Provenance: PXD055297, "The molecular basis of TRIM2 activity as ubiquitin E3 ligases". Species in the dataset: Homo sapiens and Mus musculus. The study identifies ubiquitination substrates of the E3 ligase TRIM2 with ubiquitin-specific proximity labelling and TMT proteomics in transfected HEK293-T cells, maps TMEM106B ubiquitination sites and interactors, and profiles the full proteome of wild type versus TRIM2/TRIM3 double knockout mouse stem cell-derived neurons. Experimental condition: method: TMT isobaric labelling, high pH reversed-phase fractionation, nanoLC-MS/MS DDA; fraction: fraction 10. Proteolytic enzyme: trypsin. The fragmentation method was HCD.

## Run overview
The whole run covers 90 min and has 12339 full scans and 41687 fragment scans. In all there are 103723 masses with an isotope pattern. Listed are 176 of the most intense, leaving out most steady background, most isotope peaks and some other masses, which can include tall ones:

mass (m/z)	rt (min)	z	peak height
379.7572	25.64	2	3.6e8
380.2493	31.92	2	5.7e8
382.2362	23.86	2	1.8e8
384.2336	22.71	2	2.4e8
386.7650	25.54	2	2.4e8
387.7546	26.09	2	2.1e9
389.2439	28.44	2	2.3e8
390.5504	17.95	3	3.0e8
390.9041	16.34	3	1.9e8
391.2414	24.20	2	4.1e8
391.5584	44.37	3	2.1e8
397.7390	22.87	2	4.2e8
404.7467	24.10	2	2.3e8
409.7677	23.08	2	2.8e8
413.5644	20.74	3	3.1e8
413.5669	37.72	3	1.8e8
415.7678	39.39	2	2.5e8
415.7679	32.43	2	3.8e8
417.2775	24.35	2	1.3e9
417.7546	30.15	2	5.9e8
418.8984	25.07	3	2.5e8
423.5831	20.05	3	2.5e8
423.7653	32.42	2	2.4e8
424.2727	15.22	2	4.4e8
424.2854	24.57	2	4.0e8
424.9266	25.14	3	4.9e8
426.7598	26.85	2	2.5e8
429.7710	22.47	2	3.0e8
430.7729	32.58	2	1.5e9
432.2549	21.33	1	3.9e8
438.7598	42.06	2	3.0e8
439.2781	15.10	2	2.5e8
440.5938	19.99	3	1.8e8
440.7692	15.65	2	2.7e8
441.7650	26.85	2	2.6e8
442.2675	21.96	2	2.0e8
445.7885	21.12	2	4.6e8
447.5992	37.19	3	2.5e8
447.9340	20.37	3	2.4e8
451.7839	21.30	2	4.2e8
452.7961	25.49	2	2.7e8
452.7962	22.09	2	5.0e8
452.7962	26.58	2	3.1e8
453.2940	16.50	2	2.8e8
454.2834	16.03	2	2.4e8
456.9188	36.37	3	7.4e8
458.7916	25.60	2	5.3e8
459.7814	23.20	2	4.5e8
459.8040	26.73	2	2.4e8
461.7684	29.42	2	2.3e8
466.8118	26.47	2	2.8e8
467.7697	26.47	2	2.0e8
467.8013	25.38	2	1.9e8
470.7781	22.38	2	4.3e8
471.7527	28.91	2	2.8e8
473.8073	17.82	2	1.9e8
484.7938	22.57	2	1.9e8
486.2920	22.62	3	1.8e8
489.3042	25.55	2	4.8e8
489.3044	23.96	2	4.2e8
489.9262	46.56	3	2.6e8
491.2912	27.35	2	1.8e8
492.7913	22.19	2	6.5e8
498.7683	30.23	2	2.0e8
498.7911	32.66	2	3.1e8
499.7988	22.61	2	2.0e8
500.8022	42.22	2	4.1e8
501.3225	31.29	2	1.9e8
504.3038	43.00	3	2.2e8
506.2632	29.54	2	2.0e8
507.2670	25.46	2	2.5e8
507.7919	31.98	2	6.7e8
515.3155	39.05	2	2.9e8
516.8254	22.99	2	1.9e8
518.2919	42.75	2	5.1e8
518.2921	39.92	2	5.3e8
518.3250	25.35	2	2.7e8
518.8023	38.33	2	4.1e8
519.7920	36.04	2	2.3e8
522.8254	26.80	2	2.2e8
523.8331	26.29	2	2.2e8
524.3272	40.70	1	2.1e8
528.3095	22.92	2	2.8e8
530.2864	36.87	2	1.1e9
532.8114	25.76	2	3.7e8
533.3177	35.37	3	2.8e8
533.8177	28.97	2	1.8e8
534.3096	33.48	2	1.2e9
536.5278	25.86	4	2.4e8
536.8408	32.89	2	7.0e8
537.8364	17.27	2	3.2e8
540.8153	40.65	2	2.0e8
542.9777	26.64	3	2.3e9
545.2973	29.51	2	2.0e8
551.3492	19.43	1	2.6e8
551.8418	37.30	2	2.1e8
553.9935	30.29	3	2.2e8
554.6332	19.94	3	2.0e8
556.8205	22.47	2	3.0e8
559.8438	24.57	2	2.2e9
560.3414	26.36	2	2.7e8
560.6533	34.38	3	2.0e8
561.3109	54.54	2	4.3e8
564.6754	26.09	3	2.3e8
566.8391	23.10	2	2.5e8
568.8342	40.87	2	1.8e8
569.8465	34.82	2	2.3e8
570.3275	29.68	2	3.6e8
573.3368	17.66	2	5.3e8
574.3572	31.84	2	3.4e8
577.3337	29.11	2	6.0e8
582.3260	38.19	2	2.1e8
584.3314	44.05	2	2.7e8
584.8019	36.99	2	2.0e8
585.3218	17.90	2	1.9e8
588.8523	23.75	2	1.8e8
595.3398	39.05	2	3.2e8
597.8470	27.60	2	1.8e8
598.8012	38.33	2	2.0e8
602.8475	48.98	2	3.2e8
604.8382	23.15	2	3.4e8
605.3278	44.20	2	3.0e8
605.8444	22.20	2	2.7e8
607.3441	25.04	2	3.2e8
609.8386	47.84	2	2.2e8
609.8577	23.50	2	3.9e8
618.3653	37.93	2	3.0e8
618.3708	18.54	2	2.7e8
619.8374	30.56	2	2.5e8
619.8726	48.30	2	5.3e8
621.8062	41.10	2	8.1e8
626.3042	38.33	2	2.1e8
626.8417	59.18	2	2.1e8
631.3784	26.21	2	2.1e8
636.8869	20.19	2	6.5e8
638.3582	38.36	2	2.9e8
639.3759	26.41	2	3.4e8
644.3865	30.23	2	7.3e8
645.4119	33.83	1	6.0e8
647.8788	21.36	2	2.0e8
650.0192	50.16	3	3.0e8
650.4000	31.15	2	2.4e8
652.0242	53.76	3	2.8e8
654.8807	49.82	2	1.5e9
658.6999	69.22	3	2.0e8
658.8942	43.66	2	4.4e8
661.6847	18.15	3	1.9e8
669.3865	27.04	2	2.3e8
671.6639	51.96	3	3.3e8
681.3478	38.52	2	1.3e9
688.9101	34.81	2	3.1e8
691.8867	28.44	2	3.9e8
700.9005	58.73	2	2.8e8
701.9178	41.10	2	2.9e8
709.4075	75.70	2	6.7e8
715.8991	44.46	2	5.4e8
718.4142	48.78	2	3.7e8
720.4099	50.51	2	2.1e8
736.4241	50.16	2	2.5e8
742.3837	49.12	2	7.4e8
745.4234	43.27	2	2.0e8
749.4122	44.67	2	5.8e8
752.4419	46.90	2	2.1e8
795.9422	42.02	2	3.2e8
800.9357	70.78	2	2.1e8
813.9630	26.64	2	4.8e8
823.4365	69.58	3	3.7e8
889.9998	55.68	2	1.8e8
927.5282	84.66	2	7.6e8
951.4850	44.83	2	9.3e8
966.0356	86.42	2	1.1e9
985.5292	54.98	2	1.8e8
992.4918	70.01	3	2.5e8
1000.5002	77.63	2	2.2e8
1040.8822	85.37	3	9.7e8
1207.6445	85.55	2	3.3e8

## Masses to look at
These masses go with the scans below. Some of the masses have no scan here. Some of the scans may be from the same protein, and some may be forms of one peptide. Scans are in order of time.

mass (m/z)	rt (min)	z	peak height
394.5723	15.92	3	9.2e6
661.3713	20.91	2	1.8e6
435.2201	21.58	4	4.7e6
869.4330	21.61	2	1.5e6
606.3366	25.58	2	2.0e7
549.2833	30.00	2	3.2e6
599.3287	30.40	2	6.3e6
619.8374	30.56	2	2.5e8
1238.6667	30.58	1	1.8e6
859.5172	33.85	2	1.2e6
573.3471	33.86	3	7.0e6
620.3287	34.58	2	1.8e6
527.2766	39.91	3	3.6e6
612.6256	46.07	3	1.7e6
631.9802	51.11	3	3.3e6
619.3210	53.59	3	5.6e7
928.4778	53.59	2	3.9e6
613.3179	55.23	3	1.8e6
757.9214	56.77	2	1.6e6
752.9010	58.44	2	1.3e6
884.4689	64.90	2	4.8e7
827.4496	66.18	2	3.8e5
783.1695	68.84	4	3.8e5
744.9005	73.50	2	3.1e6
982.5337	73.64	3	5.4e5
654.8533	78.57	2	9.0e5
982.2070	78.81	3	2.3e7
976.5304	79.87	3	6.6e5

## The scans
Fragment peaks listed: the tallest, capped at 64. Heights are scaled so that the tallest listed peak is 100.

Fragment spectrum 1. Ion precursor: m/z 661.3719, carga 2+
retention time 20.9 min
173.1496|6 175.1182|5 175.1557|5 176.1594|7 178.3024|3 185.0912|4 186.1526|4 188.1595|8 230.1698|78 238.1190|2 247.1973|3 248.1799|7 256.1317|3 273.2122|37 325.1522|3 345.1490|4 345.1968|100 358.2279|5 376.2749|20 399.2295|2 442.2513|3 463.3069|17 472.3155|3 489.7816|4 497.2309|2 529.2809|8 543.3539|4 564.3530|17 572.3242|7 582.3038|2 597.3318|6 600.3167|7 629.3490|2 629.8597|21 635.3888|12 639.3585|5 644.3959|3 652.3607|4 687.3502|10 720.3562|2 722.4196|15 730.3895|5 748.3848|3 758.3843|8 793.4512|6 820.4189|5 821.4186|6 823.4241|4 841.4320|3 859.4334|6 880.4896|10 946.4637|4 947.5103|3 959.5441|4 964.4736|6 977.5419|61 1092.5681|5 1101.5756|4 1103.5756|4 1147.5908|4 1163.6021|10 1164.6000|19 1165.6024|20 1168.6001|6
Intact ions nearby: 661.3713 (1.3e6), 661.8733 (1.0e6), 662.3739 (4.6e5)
Putative IDs:
  [TMT6plex]-DPSASATSK[TMT6plex] - 99%
Ion assignments:
  345.1968 b1
  230.1698 intact tag
  977.5419 y8
  376.2749 y1
  463.3069 y2
  564.3530 y3
  722.4196 y5
  635.3888 y4
  687.3502 b5
  880.4896 y7
  529.2809 b3
  758.3843 b6
  572.3242 a4
  600.3167 b4
  793.4512 y6
  859.4334 b7
  730.3895 a6
  185.0912 int. PS
  652.3607 p-H2O++
  946.4637 b8
  442.2513 b2
  841.4320 b7-H2O
  582.3038 b4-H2O

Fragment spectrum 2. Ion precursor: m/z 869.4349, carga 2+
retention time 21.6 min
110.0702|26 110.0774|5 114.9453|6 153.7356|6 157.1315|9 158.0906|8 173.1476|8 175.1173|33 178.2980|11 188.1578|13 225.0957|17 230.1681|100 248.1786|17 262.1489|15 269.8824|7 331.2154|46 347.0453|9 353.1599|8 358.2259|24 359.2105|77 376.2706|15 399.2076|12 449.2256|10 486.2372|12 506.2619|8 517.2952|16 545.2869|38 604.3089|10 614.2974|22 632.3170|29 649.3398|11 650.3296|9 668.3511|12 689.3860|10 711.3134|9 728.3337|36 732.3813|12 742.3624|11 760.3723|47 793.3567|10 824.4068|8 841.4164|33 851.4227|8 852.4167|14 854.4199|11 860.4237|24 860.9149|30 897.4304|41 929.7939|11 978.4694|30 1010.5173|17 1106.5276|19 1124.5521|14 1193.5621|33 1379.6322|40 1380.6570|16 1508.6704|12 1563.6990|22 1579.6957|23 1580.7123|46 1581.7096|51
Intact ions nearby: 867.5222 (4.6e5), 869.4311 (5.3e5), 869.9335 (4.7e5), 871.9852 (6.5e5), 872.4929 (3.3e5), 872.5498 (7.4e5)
Putative IDs:
  [TMT6plex]-EWSQHINGASHSR - 99%
Ion assignments:
  230.1681 intact tag
  359.2105 b1
  760.3723 b4
  331.2154 a1
  897.4304 b5
  1379.6322 y12
  545.2869 b2
  728.3337 y7
  841.4164 y8
  175.1173 y1
  1193.5621 y11
  978.4694 y9
  860.9149 p-NH3++
  632.3170 b3
  110.0702 imm(H)
  860.4237 p-H2O++
  614.2974 y6
  1106.5276 y10
  1010.5173 b6
  225.0957 int. SH
  517.2952 a2
  262.1489 y2
  1124.5521 b7
  399.2076 y3
  486.2372 y4
  732.3813 a4
  742.3624 b4-H2O
  711.3134 y7-NH3
  158.0906 y1-NH3

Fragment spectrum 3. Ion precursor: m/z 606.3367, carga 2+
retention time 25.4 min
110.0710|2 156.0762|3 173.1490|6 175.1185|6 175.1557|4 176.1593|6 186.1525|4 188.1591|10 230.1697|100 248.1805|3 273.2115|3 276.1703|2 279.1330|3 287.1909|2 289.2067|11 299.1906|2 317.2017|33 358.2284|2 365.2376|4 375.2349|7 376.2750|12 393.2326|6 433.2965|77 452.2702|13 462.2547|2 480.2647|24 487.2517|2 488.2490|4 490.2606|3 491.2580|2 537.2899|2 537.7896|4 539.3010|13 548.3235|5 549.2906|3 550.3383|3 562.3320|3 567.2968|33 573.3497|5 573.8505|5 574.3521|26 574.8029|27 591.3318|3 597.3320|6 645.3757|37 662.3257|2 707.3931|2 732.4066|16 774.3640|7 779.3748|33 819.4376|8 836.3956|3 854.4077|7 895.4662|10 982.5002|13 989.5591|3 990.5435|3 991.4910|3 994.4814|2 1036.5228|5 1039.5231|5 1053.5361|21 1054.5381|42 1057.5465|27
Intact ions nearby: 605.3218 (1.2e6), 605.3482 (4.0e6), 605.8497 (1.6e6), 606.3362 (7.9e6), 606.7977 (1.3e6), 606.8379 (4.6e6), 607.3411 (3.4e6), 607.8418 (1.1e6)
Putative IDs:
  [TMT6plex]-SYSPDGK[TMT6plex] - 99%
Ion assignments:
  230.1697 intact tag
  433.2965 y2
  645.3757 y4
  317.2017 b1
  779.3748 b5
  567.2968 b3
  480.2647 b2
  732.4066 y5
  539.3010 a3
  452.2702 a2
  376.2750 y1
  289.2067 a1
  895.4662 y6
  597.3320 p-H2O++
  548.3235 y3
  836.3956 b6
  549.2906 b3-H2O
  462.2547 b2-H2O

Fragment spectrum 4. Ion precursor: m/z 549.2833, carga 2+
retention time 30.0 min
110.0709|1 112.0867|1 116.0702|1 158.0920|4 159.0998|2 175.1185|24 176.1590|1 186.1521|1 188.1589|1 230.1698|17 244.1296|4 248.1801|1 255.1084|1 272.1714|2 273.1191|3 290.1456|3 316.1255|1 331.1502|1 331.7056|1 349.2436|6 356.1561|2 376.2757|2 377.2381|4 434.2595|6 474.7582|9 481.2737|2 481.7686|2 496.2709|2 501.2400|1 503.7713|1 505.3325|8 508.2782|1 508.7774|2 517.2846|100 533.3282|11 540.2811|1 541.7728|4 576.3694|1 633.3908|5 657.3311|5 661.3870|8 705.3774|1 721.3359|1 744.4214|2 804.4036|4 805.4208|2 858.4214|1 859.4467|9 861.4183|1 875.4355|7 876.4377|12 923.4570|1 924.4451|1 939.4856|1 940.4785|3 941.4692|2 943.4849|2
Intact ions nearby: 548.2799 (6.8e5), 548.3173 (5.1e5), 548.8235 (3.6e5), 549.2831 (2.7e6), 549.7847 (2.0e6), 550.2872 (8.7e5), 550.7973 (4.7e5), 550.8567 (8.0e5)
Putative IDs:
  [TMT6plex]-FGVQM[Oxidation]DR - 99%
Ion assignments:
  517.2846 p-CH4SO++
  175.1185 y1
  230.1698 intact tag
  533.3282 b3
  859.4467 b6-CH4SO
  661.3870 b4
  505.3325 a3
  434.2595 b2
  349.2436 a1
  657.3311 y6-CH4SO
  633.3908 a4
  158.0920 y1-NH3
  377.2381 b1
  273.1191 y2-NH3
  290.1456 y2
  744.4214 b5-CH4SO
  112.0867 imm(R-NH3)
  923.4570 b6
  501.2400 y4-CH4SO
  721.3359 y6
  540.2811 p-H2O++

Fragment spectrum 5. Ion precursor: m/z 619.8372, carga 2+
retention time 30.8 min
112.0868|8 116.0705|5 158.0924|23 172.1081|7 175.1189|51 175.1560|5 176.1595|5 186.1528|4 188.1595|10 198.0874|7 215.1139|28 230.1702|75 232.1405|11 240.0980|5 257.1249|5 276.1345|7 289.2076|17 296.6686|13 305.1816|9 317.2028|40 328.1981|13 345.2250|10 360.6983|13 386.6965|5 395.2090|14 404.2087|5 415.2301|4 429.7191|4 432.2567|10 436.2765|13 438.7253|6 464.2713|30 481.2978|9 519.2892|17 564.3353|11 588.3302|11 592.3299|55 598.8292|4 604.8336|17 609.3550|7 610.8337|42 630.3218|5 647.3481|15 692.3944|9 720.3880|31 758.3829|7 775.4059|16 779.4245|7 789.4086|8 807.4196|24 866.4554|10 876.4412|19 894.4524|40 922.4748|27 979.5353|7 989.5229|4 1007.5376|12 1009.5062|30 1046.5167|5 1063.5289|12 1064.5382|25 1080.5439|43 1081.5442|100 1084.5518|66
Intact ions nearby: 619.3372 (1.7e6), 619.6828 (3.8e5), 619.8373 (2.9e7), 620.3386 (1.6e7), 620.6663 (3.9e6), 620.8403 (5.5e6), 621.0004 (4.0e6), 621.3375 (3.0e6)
Putative IDs:
  [TMT6plex]-SFQQSSLGR - 99%
Ion assignments:
  230.1702 intact tag
  592.3299 b3
  175.1189 y1
  610.8337 p-H2O++
  894.4524 b6
  317.2028 b1
  720.3880 b4
  464.2713 b2
  215.1139 y2-NH3
  922.4748 y8
  807.4196 b5
  158.0924 y1-NH3
  876.4412 b6-H2O
  289.2076 a1
  519.2892 y5
  775.4059 y7
  647.3481 y6
  328.1981 y3-NH3
  436.2765 a2
  1007.5376 b7
  232.1405 y2
  564.3353 a3
  866.4554 a6
  432.2567 y4
  345.2250 y3
  692.3944 a4
  789.4086 b5-H2O
  112.0868 imm(R-NH3)
  276.1345 int. FQ
  979.5353 a7
  779.4245 a5
  758.3829 y7-NH3
  630.3218 y6-NH3
  257.1249 int. QQ
  989.5229 b7-H2O
  415.2301 y4-NH3

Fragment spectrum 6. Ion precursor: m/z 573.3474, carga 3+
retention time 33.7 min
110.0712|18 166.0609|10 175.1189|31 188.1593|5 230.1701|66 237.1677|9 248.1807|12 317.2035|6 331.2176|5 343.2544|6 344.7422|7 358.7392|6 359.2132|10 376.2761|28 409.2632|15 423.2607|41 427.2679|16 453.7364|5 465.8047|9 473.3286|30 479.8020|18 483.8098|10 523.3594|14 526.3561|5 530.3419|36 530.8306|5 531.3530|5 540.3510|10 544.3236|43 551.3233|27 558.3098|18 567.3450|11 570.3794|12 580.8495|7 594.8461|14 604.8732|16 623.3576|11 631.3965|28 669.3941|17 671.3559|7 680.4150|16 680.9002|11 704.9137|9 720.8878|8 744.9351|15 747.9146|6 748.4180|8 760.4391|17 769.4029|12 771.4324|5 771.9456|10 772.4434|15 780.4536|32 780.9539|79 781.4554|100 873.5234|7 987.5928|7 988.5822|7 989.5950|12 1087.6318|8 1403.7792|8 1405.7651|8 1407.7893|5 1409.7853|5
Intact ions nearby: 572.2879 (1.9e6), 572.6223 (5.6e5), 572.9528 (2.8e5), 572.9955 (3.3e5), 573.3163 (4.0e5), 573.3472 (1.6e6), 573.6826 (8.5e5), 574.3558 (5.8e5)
Putative IDs:
  [TMT6plex]-EK[TMT6plex]ELETGPK[TMT6plex] - 99%
Ion assignments:
  230.1701 intact tag
  544.3236 b5++
  423.2607 b3++
  473.3286 y2
  376.2761 y1
  631.3965 y4
  479.8020 b4++
  760.4391 y5
  680.4150 y8++
  594.8461 b6++
  623.3576 b7++
  567.3450 p-H2O+++
  359.2132 b1
  237.1677 y2++
  1087.6318 b5
  873.5234 y6
  358.7392 b2++
  331.2176 a1

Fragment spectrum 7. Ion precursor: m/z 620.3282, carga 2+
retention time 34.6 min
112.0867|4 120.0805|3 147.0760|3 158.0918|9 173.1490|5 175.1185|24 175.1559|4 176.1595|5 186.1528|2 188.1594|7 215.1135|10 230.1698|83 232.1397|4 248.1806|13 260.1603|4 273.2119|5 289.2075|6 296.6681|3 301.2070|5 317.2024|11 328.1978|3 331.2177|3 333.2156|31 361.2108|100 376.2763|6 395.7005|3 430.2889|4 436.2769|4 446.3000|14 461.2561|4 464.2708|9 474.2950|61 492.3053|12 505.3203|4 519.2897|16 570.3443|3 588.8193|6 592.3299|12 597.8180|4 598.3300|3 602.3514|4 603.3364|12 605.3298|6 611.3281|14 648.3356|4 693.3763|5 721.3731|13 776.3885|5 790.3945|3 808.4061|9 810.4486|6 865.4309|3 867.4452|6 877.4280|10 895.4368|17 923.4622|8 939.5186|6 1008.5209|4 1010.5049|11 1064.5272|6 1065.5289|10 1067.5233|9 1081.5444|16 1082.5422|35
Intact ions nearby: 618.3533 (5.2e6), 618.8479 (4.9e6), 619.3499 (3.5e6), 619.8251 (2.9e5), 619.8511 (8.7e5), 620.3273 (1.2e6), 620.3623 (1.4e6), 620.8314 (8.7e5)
Relative to scan 5, this peptide measures about 0.98 Da heavier. The peaks in common include scan 5's b1, b2, b3, y1, y2 and y5. Moved by the same mass: that scan's b4 to 721.3731, b5 to 808.4061, b6 to 895.4368, b7 to 1008.5209, y6 to 648.3356.
Putative IDs:
  [TMT6plex]-SFQQ[Deamidated]SSLGR - 99%
Ion assignments:
  230.1698 intact tag
  175.1185 y1
  895.4368 b6
  519.2897 y5
  611.3281 p-H2O++
  721.3731 b4
  592.3299 b3
  317.2024 b1
  877.4280 b6-H2O
  215.1135 y2-NH3
  158.0918 y1-NH3
  808.4061 b5
  464.2708 b2
  923.4622 y8
  867.4452 a6
  289.2075 a1
  693.3763 a4
  776.3885 y7
  232.1397 y2
  648.3356 y6
  436.2769 a2
  112.0867 imm(R-NH3)
  1008.5209 b7
  328.1978 y3-NH3
  790.3945 b5-H2O
  120.0805 imm(F)

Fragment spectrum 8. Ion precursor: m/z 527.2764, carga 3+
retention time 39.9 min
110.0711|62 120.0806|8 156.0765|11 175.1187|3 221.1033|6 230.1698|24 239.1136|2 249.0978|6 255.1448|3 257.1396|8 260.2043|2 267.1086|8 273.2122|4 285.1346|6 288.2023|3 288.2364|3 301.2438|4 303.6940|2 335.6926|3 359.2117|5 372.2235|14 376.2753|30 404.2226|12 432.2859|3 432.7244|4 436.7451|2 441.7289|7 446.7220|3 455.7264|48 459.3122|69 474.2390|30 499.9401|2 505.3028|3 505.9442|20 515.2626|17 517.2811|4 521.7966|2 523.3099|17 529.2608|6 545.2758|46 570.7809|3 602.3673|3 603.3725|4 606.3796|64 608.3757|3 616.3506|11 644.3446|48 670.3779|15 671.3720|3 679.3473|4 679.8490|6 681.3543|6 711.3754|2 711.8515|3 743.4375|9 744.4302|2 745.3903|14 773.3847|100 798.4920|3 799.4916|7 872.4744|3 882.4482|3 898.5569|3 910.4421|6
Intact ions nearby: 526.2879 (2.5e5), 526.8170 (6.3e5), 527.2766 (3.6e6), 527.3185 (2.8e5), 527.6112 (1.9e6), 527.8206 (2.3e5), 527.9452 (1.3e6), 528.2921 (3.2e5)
Putative IDs:
  [TMT6plex]-EDAVEHFM[Oxidation]K[TMT6plex] - 99%
Ion assignments:
  773.3847 b5
  459.3122 y2-CH4SO
  606.3796 y3-CH4SO
  110.0711 imm(H)
  644.3446 b4
  455.7264 b6++
  545.2758 b3
  474.2390 b2
  376.2753 y1
  230.1698 intact tag
  505.9442 p-CH4SO+++
  523.3099 y2
  670.3779 y3
  745.3903 a5
  372.2235 y4-CH4SO++
  404.2226 y4++
  616.3506 a4
  743.4375 y4-CH4SO
  267.1086 int. EH
  257.1396 int. HF-CO
  120.0806 imm(F)
  285.1346 int. HF
  910.4421 b6
  249.0978 int. EH-H2O
  529.2608 b7++
  359.2117 b1
  517.2811 a3
  446.7220 b6-H2O++
  505.3028 y2-H2O
  882.4482 a6
  335.6926 y3++
  303.6940 y3-CH4SO++
  239.1136 int. EH-CO

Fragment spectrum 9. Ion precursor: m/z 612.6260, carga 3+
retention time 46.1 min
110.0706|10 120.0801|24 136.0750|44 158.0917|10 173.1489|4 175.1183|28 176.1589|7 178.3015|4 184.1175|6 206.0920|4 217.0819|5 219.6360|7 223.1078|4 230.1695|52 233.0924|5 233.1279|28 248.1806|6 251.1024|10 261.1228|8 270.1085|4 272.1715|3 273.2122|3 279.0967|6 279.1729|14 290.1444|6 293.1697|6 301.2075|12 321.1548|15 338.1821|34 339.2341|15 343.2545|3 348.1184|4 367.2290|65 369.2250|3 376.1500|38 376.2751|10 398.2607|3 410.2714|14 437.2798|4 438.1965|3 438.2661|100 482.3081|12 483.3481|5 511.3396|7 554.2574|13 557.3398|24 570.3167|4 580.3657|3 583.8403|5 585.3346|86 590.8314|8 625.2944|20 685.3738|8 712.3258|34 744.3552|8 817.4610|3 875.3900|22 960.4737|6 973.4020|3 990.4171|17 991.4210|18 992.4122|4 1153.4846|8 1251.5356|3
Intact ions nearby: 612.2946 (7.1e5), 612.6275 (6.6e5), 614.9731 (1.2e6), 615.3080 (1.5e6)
Putative IDs: not identified

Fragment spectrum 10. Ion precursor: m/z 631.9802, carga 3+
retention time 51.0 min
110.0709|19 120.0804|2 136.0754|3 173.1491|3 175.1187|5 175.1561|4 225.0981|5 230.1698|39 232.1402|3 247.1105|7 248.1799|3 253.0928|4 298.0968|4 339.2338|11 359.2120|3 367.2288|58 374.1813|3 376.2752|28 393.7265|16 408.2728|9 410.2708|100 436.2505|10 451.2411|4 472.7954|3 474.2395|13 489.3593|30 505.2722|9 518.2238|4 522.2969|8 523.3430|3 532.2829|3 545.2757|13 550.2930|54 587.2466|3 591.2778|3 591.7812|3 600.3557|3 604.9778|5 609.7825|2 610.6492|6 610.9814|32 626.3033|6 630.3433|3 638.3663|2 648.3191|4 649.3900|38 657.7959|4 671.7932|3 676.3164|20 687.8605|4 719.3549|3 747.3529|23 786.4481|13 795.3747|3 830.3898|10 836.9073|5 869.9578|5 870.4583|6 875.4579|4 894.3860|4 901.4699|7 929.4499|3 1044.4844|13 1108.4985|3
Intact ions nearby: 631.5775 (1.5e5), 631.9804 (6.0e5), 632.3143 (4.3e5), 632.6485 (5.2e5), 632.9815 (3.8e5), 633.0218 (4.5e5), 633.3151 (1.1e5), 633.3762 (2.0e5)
Putative IDs:
  [TMT6plex]-EDAMAM[Oxidation]VDHC[Carbamidomethyl]LK[TMT6plex] - 99%
Ion assignments:
  230.1698 intact tag
  649.3900 y3
  489.3593 y2
  376.2752 y1
  747.3529 b5
  676.3164 b4
  110.0709 imm(H)
  393.7265 y4++
  786.4481 y4
  1044.4844 b8-CH4SO
  545.2757 b3
  474.2395 b2
  830.3898 b6-CH4SO
  901.4699 y5
  626.3033 p-NH3+++
  610.6492 p-CH4SO+++
  451.2411 y5++
  894.3860 b6
  648.3191 a4
  719.3549 a5
  359.2120 b1

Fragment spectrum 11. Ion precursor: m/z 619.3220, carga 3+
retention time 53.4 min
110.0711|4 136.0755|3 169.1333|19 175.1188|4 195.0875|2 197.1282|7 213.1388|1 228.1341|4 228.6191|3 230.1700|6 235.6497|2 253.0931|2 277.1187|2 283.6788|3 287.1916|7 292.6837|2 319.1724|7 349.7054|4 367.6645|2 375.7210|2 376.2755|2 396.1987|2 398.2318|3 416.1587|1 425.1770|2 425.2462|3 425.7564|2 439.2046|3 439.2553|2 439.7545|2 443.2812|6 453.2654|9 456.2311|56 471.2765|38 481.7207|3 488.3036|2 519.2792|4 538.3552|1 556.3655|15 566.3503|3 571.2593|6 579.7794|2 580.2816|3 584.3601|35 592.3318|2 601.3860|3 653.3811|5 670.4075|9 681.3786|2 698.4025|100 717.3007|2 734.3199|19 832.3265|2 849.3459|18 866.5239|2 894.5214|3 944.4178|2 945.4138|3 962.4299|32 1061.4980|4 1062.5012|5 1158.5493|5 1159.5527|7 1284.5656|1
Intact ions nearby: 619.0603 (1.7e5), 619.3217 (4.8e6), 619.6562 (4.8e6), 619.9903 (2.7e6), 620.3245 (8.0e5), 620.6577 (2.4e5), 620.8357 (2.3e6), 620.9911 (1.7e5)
Putative IDs:
  [TMT6plex]-GPSLNPVLDYDHGSR - 99%
Ion assignments:
  698.4025 b5
  456.2311 y4
  471.2765 b3
  584.3601 b4
  962.4299 y8
  169.1333 int. PV-CO
  734.3199 y6
  849.3459 y7
  556.3655 a4
  453.2654 b3-H2O
  670.4075 a5
  319.1724 y3
  197.1282 int. PV
  1159.5527 y10 M+1
  287.1916 b1
  571.2593 y5
  230.1700 intact tag
  443.2812 a3
  1062.5012 y9 M+1
  1158.5493 y10
  175.1188 y1
  1061.4980 y9
  110.0711 imm(H)
  228.1341 int. LN
  945.4138 y8-NH3
  439.2046 y4-NH3
  228.6191 y4++
  894.5214 b7
  136.0755 imm(Y)
  481.7207 y8++
  566.3503 b4-H2O
  367.6645 y6++
  195.0875 int. HG
  944.4178 y8-H2O
  579.7794 y10++
  832.3265 y7-NH3
  681.3786 b5-NH3
  425.1770 y7++
  717.3007 y6-NH3
  253.0931 int. DH
  866.5239 a7
  416.1587 int. YDH

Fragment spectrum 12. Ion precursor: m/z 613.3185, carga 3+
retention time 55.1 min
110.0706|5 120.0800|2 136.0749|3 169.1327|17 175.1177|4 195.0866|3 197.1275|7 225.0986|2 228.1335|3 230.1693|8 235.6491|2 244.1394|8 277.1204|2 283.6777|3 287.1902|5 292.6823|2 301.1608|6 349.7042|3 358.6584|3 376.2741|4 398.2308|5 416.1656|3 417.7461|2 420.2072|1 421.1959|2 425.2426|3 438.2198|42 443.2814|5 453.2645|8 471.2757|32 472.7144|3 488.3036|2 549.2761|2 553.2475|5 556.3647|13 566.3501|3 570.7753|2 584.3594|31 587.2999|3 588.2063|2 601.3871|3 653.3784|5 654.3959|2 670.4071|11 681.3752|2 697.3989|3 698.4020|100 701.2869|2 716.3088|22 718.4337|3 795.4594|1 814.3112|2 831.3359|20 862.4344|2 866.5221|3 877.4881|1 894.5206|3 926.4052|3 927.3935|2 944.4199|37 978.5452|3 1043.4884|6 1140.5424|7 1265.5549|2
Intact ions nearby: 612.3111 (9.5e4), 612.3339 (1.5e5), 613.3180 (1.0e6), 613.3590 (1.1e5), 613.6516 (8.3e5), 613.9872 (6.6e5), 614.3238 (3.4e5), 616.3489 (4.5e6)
Against scan 11, this peptide measures about 18.01 Da lighter. The peaks in common include that scan's b1, b3, b4, b5, b7 and y1. Moved by the same mass, divided by the ion's charge: that scan's y3 to 301.1608, y4 to 438.2198, y5 to 553.2475, y6 to 716.3088, y6++ to 358.6584.
Putative IDs:
  [TMT6plex]-GPSLNPVLDYDHGS[Dehydrated]R - 90%
Ion assignments:
  698.4020 b5
  438.2198 y4
  944.4199 y8
  471.2757 b3
  584.3594 b4
  716.3088 y6
  831.3359 y7
  169.1327 int. PV-CO
  556.3647 a4
  670.4071 a5
  453.2645 b3-H2O
  230.1693 intact tag
  244.1394 y2
  197.1275 int. PV
  1140.5424 y10
  1043.4884 y9
  301.1608 y3
  553.2475 y5
  287.1902 b1
  110.0706 imm(H)
  443.2814 a3
  175.1177 y1
  566.3501 b4-H2O
  472.7144 y8++
  136.0749 imm(Y)
  926.4052 y8-H2O
  894.5206 b7
  358.6584 y6++
  228.1335 int. LN
  195.0866 int. HG
  866.5221 a7
  927.3935 y8-NH3
  421.1959 y4-NH3
  814.3112 y7-NH3
  570.7753 y10++
  681.3752 b5-NH3
  420.2072 y4-H2O
  877.4881 b7-NH3
  795.4594 b6

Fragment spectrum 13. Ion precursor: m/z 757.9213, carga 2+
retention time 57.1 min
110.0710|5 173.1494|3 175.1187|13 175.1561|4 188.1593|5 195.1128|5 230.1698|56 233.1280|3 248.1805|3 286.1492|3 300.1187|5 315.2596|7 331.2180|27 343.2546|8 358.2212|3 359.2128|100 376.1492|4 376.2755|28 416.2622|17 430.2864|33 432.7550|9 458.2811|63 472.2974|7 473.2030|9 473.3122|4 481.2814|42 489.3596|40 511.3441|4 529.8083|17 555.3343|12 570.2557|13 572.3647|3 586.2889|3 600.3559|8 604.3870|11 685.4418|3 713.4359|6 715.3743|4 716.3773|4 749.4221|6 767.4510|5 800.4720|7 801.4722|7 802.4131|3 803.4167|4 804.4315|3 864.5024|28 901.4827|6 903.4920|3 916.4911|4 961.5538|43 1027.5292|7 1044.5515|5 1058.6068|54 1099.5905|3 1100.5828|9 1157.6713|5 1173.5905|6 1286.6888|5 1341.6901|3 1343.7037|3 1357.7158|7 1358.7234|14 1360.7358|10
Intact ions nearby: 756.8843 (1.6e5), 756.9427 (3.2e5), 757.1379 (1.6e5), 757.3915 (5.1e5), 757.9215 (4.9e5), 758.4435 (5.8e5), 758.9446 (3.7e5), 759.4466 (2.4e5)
Putative IDs:
  [TMT6plex]-LEQLSPSDLQR - 90%
Ion assignments:
  230.1698 intact tag
  416.2622 y3
  175.1187 y1
  600.3559 b3
  343.2546 b1
  315.2596 a1
  472.2974 b2
  800.4720 b5
  713.4359 b4
  715.3743 y6
  1099.5905 b8
  572.3647 a3
  802.4131 y7
  286.1492 y2-NH3
  685.4418 a4

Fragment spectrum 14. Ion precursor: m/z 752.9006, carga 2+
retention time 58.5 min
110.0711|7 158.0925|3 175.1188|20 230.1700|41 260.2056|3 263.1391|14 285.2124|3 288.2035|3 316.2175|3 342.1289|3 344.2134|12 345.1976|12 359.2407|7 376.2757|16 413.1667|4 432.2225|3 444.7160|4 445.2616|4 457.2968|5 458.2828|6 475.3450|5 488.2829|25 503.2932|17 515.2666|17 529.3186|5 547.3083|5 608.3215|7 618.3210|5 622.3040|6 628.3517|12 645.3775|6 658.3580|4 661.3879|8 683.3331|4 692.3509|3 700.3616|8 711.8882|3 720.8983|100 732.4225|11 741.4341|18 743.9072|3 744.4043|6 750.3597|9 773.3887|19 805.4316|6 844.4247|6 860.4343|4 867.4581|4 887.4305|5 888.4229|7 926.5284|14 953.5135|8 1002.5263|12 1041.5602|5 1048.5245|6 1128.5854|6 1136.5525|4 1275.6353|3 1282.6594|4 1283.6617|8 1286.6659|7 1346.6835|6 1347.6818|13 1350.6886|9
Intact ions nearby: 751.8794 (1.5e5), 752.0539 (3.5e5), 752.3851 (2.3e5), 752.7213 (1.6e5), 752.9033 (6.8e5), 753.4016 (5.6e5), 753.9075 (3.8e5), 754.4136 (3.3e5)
Putative IDs:
  [TMT6plex]-M[Oxidation]SDLIPDEALR - 90%
Ion assignments:
  720.8983 p-CH4SO++
  230.1700 intact tag
  488.2829 y4
  175.1188 y1
  741.4341 b5-CH4SO
  515.2666 b3-CH4SO
  926.5284 y8
  628.3517 b4-CH4SO
  700.3616 y6
  953.5135 b7-CH4SO
  359.2407 y3
  1128.5854 y10
  805.4316 b5
  1041.5602 y9
  683.3331 y6-NH3
  158.0925 y1-NH3
  692.3509 b4
  288.2035 y2

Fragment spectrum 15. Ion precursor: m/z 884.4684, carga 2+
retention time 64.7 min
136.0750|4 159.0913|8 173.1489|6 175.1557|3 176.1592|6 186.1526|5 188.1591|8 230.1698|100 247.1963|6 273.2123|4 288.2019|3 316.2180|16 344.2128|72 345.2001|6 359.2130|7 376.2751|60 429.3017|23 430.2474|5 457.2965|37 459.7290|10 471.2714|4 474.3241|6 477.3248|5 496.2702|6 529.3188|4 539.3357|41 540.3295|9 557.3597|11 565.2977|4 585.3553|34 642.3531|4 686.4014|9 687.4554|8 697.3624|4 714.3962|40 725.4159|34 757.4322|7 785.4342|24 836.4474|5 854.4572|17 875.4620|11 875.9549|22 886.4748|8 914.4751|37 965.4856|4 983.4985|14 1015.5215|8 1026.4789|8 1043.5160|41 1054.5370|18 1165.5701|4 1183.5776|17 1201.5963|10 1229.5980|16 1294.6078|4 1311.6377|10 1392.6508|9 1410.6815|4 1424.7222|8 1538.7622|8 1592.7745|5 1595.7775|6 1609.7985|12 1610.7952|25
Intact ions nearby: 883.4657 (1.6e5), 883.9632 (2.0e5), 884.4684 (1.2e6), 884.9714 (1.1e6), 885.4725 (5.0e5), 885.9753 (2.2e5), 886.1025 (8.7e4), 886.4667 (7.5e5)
Putative IDs:
  [TMT6plex]-NLQEAEEWYK[TMT6plex] - 99%
Ion assignments:
  230.1698 intact tag
  344.2128 b1
  376.2751 y1
  1043.5160 b7
  539.3357 y2
  714.3962 b4
  914.4751 b6
  457.2965 b2
  725.4159 y3
  585.3553 b3
  785.4342 b5
  429.3017 a2
  875.9549 p-NH3++
  1054.5370 y6
  1183.5776 y7
  854.4572 y4
  1229.5980 b8
  316.2180 a1
  983.4985 y5
  557.3597 a3
  875.4620 p-H2O++
  1201.5963 a8
  1311.6377 y8
  686.4014 a4
  1392.6508 b9
  1015.5215 a7
  886.4748 a6
  159.0913 imm(W)
  1424.7222 y9
  836.4474 y4-H2O
  1165.5701 y7-H2O
  1294.6078 y8-NH3
  136.0750 imm(Y)
  965.4856 y5-H2O
  697.3624 b4-NH3

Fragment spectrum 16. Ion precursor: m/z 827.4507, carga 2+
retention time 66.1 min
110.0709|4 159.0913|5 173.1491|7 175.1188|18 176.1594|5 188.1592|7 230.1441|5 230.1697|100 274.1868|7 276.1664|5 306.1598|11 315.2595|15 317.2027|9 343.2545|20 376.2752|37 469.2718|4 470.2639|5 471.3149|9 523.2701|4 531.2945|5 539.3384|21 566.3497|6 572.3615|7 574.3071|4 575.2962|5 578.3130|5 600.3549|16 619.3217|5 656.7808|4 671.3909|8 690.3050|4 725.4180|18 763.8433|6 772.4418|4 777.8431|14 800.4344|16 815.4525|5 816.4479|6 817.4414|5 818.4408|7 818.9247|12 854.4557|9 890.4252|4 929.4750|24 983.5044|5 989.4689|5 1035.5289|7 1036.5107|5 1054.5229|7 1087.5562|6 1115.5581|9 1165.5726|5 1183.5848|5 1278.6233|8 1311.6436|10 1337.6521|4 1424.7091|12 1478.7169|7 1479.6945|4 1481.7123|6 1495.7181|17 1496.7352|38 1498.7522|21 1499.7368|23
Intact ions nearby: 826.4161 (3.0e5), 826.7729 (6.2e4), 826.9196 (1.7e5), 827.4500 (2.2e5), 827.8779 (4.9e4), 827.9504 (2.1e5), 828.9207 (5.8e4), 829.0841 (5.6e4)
Relative to scan 15, this peptide measures about 114.04 Da lighter. Shared peaks include scan 15's y1, y2, y3, y4, y5, y7 and y8. Shifted by that mass: scan 15's b2 to 343.2545 (b1 here), b3 to 471.3149 (b2 here), b4 to 600.3549 (b3 here), b5 to 671.3909 (b4 here), b6 to 800.4344 (b5 here).
Putative IDs:
  [TMT6plex]-LQEAEEWYK[TMT6plex] - 99%
Ion assignments:
  230.1697 intact tag
  376.2752 y1
  929.4750 b6
  539.3384 y2
  343.2545 b1
  725.4180 y3
  800.4344 b5
  600.3549 b3
  315.2595 a1
  818.9247 p-NH3++
  1311.6436 y8
  471.3149 b2
  1115.5581 b7
  854.4557 y4
  671.3909 b4
  1278.6233 b8
  572.3615 a3
  818.4408 p-H2O++
  1087.5562 a7
  159.0913 imm(W)
  983.5044 y5
  1165.5726 y7-H2O
  1183.5848 y7
  772.4418 a5

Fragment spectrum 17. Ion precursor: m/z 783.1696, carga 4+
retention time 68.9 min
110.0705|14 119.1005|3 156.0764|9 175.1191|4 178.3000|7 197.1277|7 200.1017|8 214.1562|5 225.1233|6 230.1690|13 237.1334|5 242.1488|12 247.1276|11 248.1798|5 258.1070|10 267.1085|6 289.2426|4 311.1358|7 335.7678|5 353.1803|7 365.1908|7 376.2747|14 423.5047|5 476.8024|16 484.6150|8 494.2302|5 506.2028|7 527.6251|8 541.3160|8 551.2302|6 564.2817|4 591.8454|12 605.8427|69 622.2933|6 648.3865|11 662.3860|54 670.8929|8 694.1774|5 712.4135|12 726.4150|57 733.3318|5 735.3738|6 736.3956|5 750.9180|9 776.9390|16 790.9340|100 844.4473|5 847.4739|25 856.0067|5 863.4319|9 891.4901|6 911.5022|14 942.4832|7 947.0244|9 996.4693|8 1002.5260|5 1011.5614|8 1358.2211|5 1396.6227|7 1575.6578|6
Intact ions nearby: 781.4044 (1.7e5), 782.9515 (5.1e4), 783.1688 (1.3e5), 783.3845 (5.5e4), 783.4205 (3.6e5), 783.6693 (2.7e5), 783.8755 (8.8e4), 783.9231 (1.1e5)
Putative IDs:
  [TMT6plex]-K[TMT6plex]LHDEEIQELQAQIQEQHVQID - 99%
Ion assignments:
  790.9340 b9++
  605.8427 b6++
  726.4150 b8++
  662.3860 b7++
  847.4739 b10++
  476.8024 b4++
  911.5022 b11++
  110.0705 imm(H)
  230.1690 intact tag
  242.1488 int. IQ
  247.1276 y2
  258.1070 int. QE
  947.0244 b12++
  484.6150 b8+++
  541.3160 b5++
  996.4693 y8
  527.6251 b9+++
  200.1017 int. QA
  365.1908 int. QHV
  237.1334 int. HV
  1002.5260 b13-NH3++
  494.2302 int. EQHV
  214.1562 int. IQ-CO

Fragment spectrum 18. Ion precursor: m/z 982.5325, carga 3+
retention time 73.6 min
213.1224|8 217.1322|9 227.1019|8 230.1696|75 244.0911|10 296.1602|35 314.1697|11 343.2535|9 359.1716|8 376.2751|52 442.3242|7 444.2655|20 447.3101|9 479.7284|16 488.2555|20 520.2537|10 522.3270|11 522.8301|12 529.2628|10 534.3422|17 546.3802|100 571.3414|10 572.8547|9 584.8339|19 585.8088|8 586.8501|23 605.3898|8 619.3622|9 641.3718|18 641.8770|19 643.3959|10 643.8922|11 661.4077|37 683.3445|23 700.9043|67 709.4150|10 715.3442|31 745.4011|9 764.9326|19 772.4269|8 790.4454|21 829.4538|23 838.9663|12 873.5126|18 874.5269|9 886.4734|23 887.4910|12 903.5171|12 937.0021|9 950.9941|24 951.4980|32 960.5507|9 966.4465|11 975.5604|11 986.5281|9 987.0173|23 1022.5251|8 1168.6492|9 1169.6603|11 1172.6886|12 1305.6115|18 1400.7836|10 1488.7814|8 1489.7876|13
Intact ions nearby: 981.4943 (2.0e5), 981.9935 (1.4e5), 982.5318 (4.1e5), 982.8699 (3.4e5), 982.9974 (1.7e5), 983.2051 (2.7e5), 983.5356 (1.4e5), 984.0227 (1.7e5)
Putative IDs:
  [TMT6plex]-VDK[TMT6plex]IEELDQENEAALEN[Deamidated]GIK[TMT6plex] - 99%
Ion assignments:
  546.3802 y3
  230.1696 intact tag
  700.9043 b8++
  376.2751 y1
  661.4077 y4
  296.1602 int. ALE-H2O
  951.4980 b12++ M+1
  950.9941 b12++
  886.4734 b11++
  586.8501 b6++
  829.4538 b10++
  790.4454 y5
  444.2655 b2
  764.9326 b9++
  1172.6886 b6
  522.8301 b5++ M+1
  314.1697 int. ALE
  643.8922 b7++ M+1
  522.3270 b5++
  244.0911 int. DQ
  643.3959 b7++
  1400.7836 b8
  986.5281 b13++

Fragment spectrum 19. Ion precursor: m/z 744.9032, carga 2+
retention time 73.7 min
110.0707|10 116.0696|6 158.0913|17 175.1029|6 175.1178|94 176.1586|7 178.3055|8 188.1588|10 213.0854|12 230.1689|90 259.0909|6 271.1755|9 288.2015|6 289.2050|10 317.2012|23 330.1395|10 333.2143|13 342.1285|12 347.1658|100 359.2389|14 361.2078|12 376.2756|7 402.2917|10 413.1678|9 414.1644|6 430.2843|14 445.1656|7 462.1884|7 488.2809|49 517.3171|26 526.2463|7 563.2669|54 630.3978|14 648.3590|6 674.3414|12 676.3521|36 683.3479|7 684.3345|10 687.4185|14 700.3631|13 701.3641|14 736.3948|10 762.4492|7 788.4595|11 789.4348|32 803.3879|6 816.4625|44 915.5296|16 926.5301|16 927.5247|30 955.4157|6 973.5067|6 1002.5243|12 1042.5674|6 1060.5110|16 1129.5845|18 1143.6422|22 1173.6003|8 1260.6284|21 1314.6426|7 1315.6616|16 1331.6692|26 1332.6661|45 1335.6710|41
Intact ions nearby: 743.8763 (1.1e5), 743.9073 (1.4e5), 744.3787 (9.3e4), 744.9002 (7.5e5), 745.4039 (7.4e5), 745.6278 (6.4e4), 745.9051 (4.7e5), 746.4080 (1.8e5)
Against scan 14, this peptide measures about 15.99 Da lighter. Shared peaks include scan 14's y1, y2, y3, y4, y6 and y8. Shifted by that mass: that scan's b4 to 676.3521, b5 to 789.4348.
Putative IDs:
  [TMT6plex]-MSDLIPDEALR - 90%
Ion assignments:
  175.1178 y1
  230.1689 intact tag
  563.2669 b3
  488.2809 y4
  676.3521 b4
  789.4348 b5
  158.0913 y1-NH3
  926.5301 y8
  359.2389 y3
  700.3631 y6
  333.2143 a1
  342.1285 int. PDE
  361.2078 b1
  413.1678 int. PDEA
  271.1755 y2-NH3
  526.2463 int. PDEAL
  648.3590 a4
  288.2015 y2
Probable co-eluting peptide: [TMT6plex]-SLSLGEVLDGDR (2+), giving y3 347.1658, b2 430.2843, b3 517.3171, b4 630.3978, y6 674.3414, b5 687.4185, y7 803.3879, b6 816.4625, b7 915.5296, b9 1143.6422, y11 1173.6003

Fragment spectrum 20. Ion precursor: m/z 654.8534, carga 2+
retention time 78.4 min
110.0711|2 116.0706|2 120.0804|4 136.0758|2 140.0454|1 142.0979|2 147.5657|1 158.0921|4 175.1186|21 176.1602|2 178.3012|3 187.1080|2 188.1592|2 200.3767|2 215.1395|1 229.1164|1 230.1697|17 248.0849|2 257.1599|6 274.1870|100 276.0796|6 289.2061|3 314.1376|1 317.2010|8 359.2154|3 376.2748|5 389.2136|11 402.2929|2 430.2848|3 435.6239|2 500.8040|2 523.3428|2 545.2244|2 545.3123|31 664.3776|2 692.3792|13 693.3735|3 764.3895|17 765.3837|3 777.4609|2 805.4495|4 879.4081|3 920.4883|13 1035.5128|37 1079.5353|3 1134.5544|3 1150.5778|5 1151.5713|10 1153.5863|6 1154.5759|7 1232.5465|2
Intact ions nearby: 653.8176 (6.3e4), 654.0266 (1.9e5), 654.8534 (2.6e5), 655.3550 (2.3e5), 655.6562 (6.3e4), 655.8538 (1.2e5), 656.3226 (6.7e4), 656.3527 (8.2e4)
Putative IDs:
  [TMT6plex]-SLDFLDDVR - 99%
Ion assignments:
  274.1870 y2
  1035.5128 b7
  545.3123 b3
  175.1186 y1
  230.1697 intact tag
  764.3895 y6
  920.4883 b6
  692.3792 b4
  389.2136 y3
  317.2010 b1
  257.1599 y2-NH3
  120.0804 imm(F)
  158.0921 y1-NH3
  430.2848 b2
  879.4081 y7
  289.2061 a1
  402.2929 a2
  229.1164 int. LD

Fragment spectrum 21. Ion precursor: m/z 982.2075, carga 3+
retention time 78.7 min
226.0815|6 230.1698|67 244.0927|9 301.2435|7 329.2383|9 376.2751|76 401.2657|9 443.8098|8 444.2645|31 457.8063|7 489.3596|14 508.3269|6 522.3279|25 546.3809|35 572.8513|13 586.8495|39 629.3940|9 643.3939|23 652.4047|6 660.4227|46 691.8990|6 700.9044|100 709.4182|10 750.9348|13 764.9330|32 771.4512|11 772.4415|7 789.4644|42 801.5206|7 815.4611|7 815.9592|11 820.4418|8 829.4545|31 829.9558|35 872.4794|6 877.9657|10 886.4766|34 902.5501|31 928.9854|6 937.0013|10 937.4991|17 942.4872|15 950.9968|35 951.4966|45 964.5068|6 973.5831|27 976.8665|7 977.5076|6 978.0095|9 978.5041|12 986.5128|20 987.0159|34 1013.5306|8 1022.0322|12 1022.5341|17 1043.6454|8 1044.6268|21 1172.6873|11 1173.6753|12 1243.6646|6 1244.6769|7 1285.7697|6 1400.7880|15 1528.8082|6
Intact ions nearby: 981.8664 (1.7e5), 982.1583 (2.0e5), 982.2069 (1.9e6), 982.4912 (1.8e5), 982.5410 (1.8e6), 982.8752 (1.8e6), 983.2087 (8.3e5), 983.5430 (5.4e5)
Against scan 18, this peptide measures about 0.98 Da lighter. Recurring here: that scan's b8++, b9++, b10++, b11++, b12++, b13++, y1 and y3. Shifted by that mass: scan 18's y4 to 660.4227, y5 to 789.4644.
Putative IDs:
  [TMT6plex]-VDK[TMT6plex]IEELDQENEAALENGIK[TMT6plex] - 99%
Ion assignments:
  700.9044 b8++
  376.2751 y1
  230.1698 intact tag
  660.4227 y4
  951.4966 b12++ M+1
  789.4644 y5
  586.8495 b6++
  829.9558 b10++ M+1
  546.3809 y3
  950.9968 b12++
  987.0159 b13++ M+1
  886.4766 b11++
  764.9330 b9++
  902.5501 y6
  829.4545 b10++
  444.2645 b2
  973.5831 y7
  522.3279 b5++
  643.3939 b7++
  1044.6268 y8
  986.5128 b13++
  1022.5341 b14++ M+1
  942.4872 b12-NH3++
  489.3596 y2
  978.5041 b13-NH3++ M+1
  1173.6753 y9
  1022.0322 b14++
  1172.6873 b6
  771.4512 y5-H2O
  877.9657 b11-NH3++
  329.2383 b1
  244.0927 int. DQ
  978.0095 b13-NH3++
  401.2657 b3++
  1043.6454 b5
  820.4418 b10-H2O++
  457.8063 b4++
  301.2435 a1
  801.5206 b3
  772.4415 y5-NH3
  977.5076 b13-H2O++
  691.8990 b8-H2O++
  1285.7697 b7

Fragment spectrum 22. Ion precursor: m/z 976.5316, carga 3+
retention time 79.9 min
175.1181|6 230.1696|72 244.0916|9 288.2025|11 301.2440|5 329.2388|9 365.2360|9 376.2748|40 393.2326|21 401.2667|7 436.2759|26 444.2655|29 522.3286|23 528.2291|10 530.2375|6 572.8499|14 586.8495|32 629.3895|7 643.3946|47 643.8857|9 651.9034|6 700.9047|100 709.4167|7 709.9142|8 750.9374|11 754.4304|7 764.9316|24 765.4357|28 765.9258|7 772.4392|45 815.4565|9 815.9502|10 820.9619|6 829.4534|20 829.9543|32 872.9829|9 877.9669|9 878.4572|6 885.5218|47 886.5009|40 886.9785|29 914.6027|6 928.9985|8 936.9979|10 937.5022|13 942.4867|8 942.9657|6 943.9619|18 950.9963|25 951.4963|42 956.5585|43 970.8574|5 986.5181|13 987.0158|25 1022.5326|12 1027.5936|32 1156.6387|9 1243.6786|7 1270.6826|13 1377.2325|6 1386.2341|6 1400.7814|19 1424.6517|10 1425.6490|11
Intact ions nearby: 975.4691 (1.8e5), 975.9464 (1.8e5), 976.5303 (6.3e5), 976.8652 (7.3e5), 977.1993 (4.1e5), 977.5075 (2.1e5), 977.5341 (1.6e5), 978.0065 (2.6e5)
Compared with scan 21, this peptide measures about 17.03 Da lighter. The peaks in common include scan 21's b5++, b6++, b8++, b9++, b10++, b12++, b13++ and y1. Moved by the same mass: scan 21's y4 to 643.3946, y5 to 772.4392, y6 to 885.5218, y7 to 956.5585, y8 to 1027.5936.
Putative IDs:
  [TMT6plex]-VDK[TMT6plex]IEELDQENEAALEN[Ammonia-loss]GIK[TMT6plex] - 70%
  something else - 30%
Ion assignments:
  700.9047 b8++
  230.1696 intact tag
  885.5218 y6
  643.3946 y4
  772.4392 y5
  956.5585 y7
  951.4963 b12++ M+1
  376.2748 y1
  829.9543 b10++ M+1
  586.8495 b6++
  1027.5936 y8
  444.2655 b2
  765.4357 b9++ M+1
  987.0158 b13++ M+1
  950.9963 b12++
  764.9316 b9++
  522.3286 b5++
  829.4534 b10++
  1270.6826 y10
  986.5181 b13++
  329.2388 b1
  244.0916 int. DQ
  877.9669 b11-NH3++
  1156.6387 y9
  942.4867 b12-NH3++
  754.4304 y5-H2O
  401.2667 b3++
  878.4572 y14++
  914.6027 b4
  942.9657 y15++
  970.8574 p-NH3+++
  301.2440 a1

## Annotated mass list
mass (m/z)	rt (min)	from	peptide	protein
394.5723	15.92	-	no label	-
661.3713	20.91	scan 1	[TMT6plex]-DPSASATSK[TMT6plex]	Matr3
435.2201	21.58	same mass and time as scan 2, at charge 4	[TMT6plex]-EWSQHINGASHSR	Matr3
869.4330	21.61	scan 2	[TMT6plex]-EWSQHINGASHSR	Matr3
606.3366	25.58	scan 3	[TMT6plex]-SYSPDGK[TMT6plex]	Matr3
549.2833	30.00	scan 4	[TMT6plex]-FGVQM[Oxidation]DR	Cttn
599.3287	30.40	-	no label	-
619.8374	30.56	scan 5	[TMT6plex]-SFQQSSLGR	Matr3
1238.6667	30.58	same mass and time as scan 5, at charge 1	[TMT6plex]-SFQQSSLGR	Matr3
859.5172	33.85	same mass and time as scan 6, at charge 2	[TMT6plex]-EK[TMT6plex]ELETGPK[TMT6plex]	Cttn
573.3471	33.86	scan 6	[TMT6plex]-EK[TMT6plex]ELETGPK[TMT6plex]	Cttn
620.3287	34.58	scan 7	[TMT6plex]-SFQQ[Deamidated]SSLGR	Matr3
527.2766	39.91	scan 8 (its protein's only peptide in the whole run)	[TMT6plex]-EDAVEHFM[Oxidation]K[TMT6plex]	Parp1 (rests on one peptide)
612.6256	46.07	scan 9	no label	-
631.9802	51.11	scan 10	[TMT6plex]-EDAMAM[Oxidation]VDHC[Carbamidomethyl]LK[TMT6plex]	Matr3
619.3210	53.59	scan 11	[TMT6plex]-GPSLNPVLDYDHGSR	Matr3
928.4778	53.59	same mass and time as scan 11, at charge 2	[TMT6plex]-GPSLNPVLDYDHGSR	Matr3
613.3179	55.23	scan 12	[TMT6plex]-GPSLNPVLDYDHGS[Dehydrated]R	Matr3
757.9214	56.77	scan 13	[TMT6plex]-LEQLSPSDLQR	Selenoo
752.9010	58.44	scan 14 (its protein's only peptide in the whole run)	[TMT6plex]-M[Oxidation]SDLIPDEALR	Nsmce2 (rests on one peptide)
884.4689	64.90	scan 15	[TMT6plex]-NLQEAEEWYK[TMT6plex]	Vim (or a close relative)
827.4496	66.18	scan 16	[TMT6plex]-LQEAEEWYK[TMT6plex]	Vim (or a close relative)
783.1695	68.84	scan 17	[TMT6plex]-K[TMT6plex]LHDEEIQELQAQIQEQHVQID	Vim
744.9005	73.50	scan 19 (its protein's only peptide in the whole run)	[TMT6plex]-MSDLIPDEALR	Nsmce2 (rests on one peptide)
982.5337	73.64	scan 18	[TMT6plex]-VDK[TMT6plex]IEELDQENEAALEN[Deamidated]GIK[TMT6plex]	Matr3
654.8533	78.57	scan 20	[TMT6plex]-SLDFLDDVR	Sec11a
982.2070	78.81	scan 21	[TMT6plex]-VDK[TMT6plex]IEELDQENEAALENGIK[TMT6plex]	Matr3
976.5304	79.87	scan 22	[TMT6plex]-VDK[TMT6plex]IEELDQENEAALEN[Ammonia-loss]GIK[TMT6plex] (uncertain)	Matr3, if the peptide is right

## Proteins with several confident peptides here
- Scans 1, 2, 3, 5, 7, 10, 11, 12, 18 and 21: 7 peptides of Matrin-3 (Matr3, Q8K310). These scans cover residues 4-12, 193-207, 305-317, 543-554, 596-602, 702-710 and 716-735 of its 846 residues. Scan 22 may belong here too.
- Scans 4 and 6: 2 peptides of Src substrate cortactin (Cttn, Q60598). These scans cover residues 71-79 and 125-131 of its 546 residues.
- Scans 15, 16 and 17: 3 peptides of Vimentin (Vim, P20152). These scans cover residues 236-257 and 283-292 of its 466 residues. 2 of the peptides could also come from a close relative.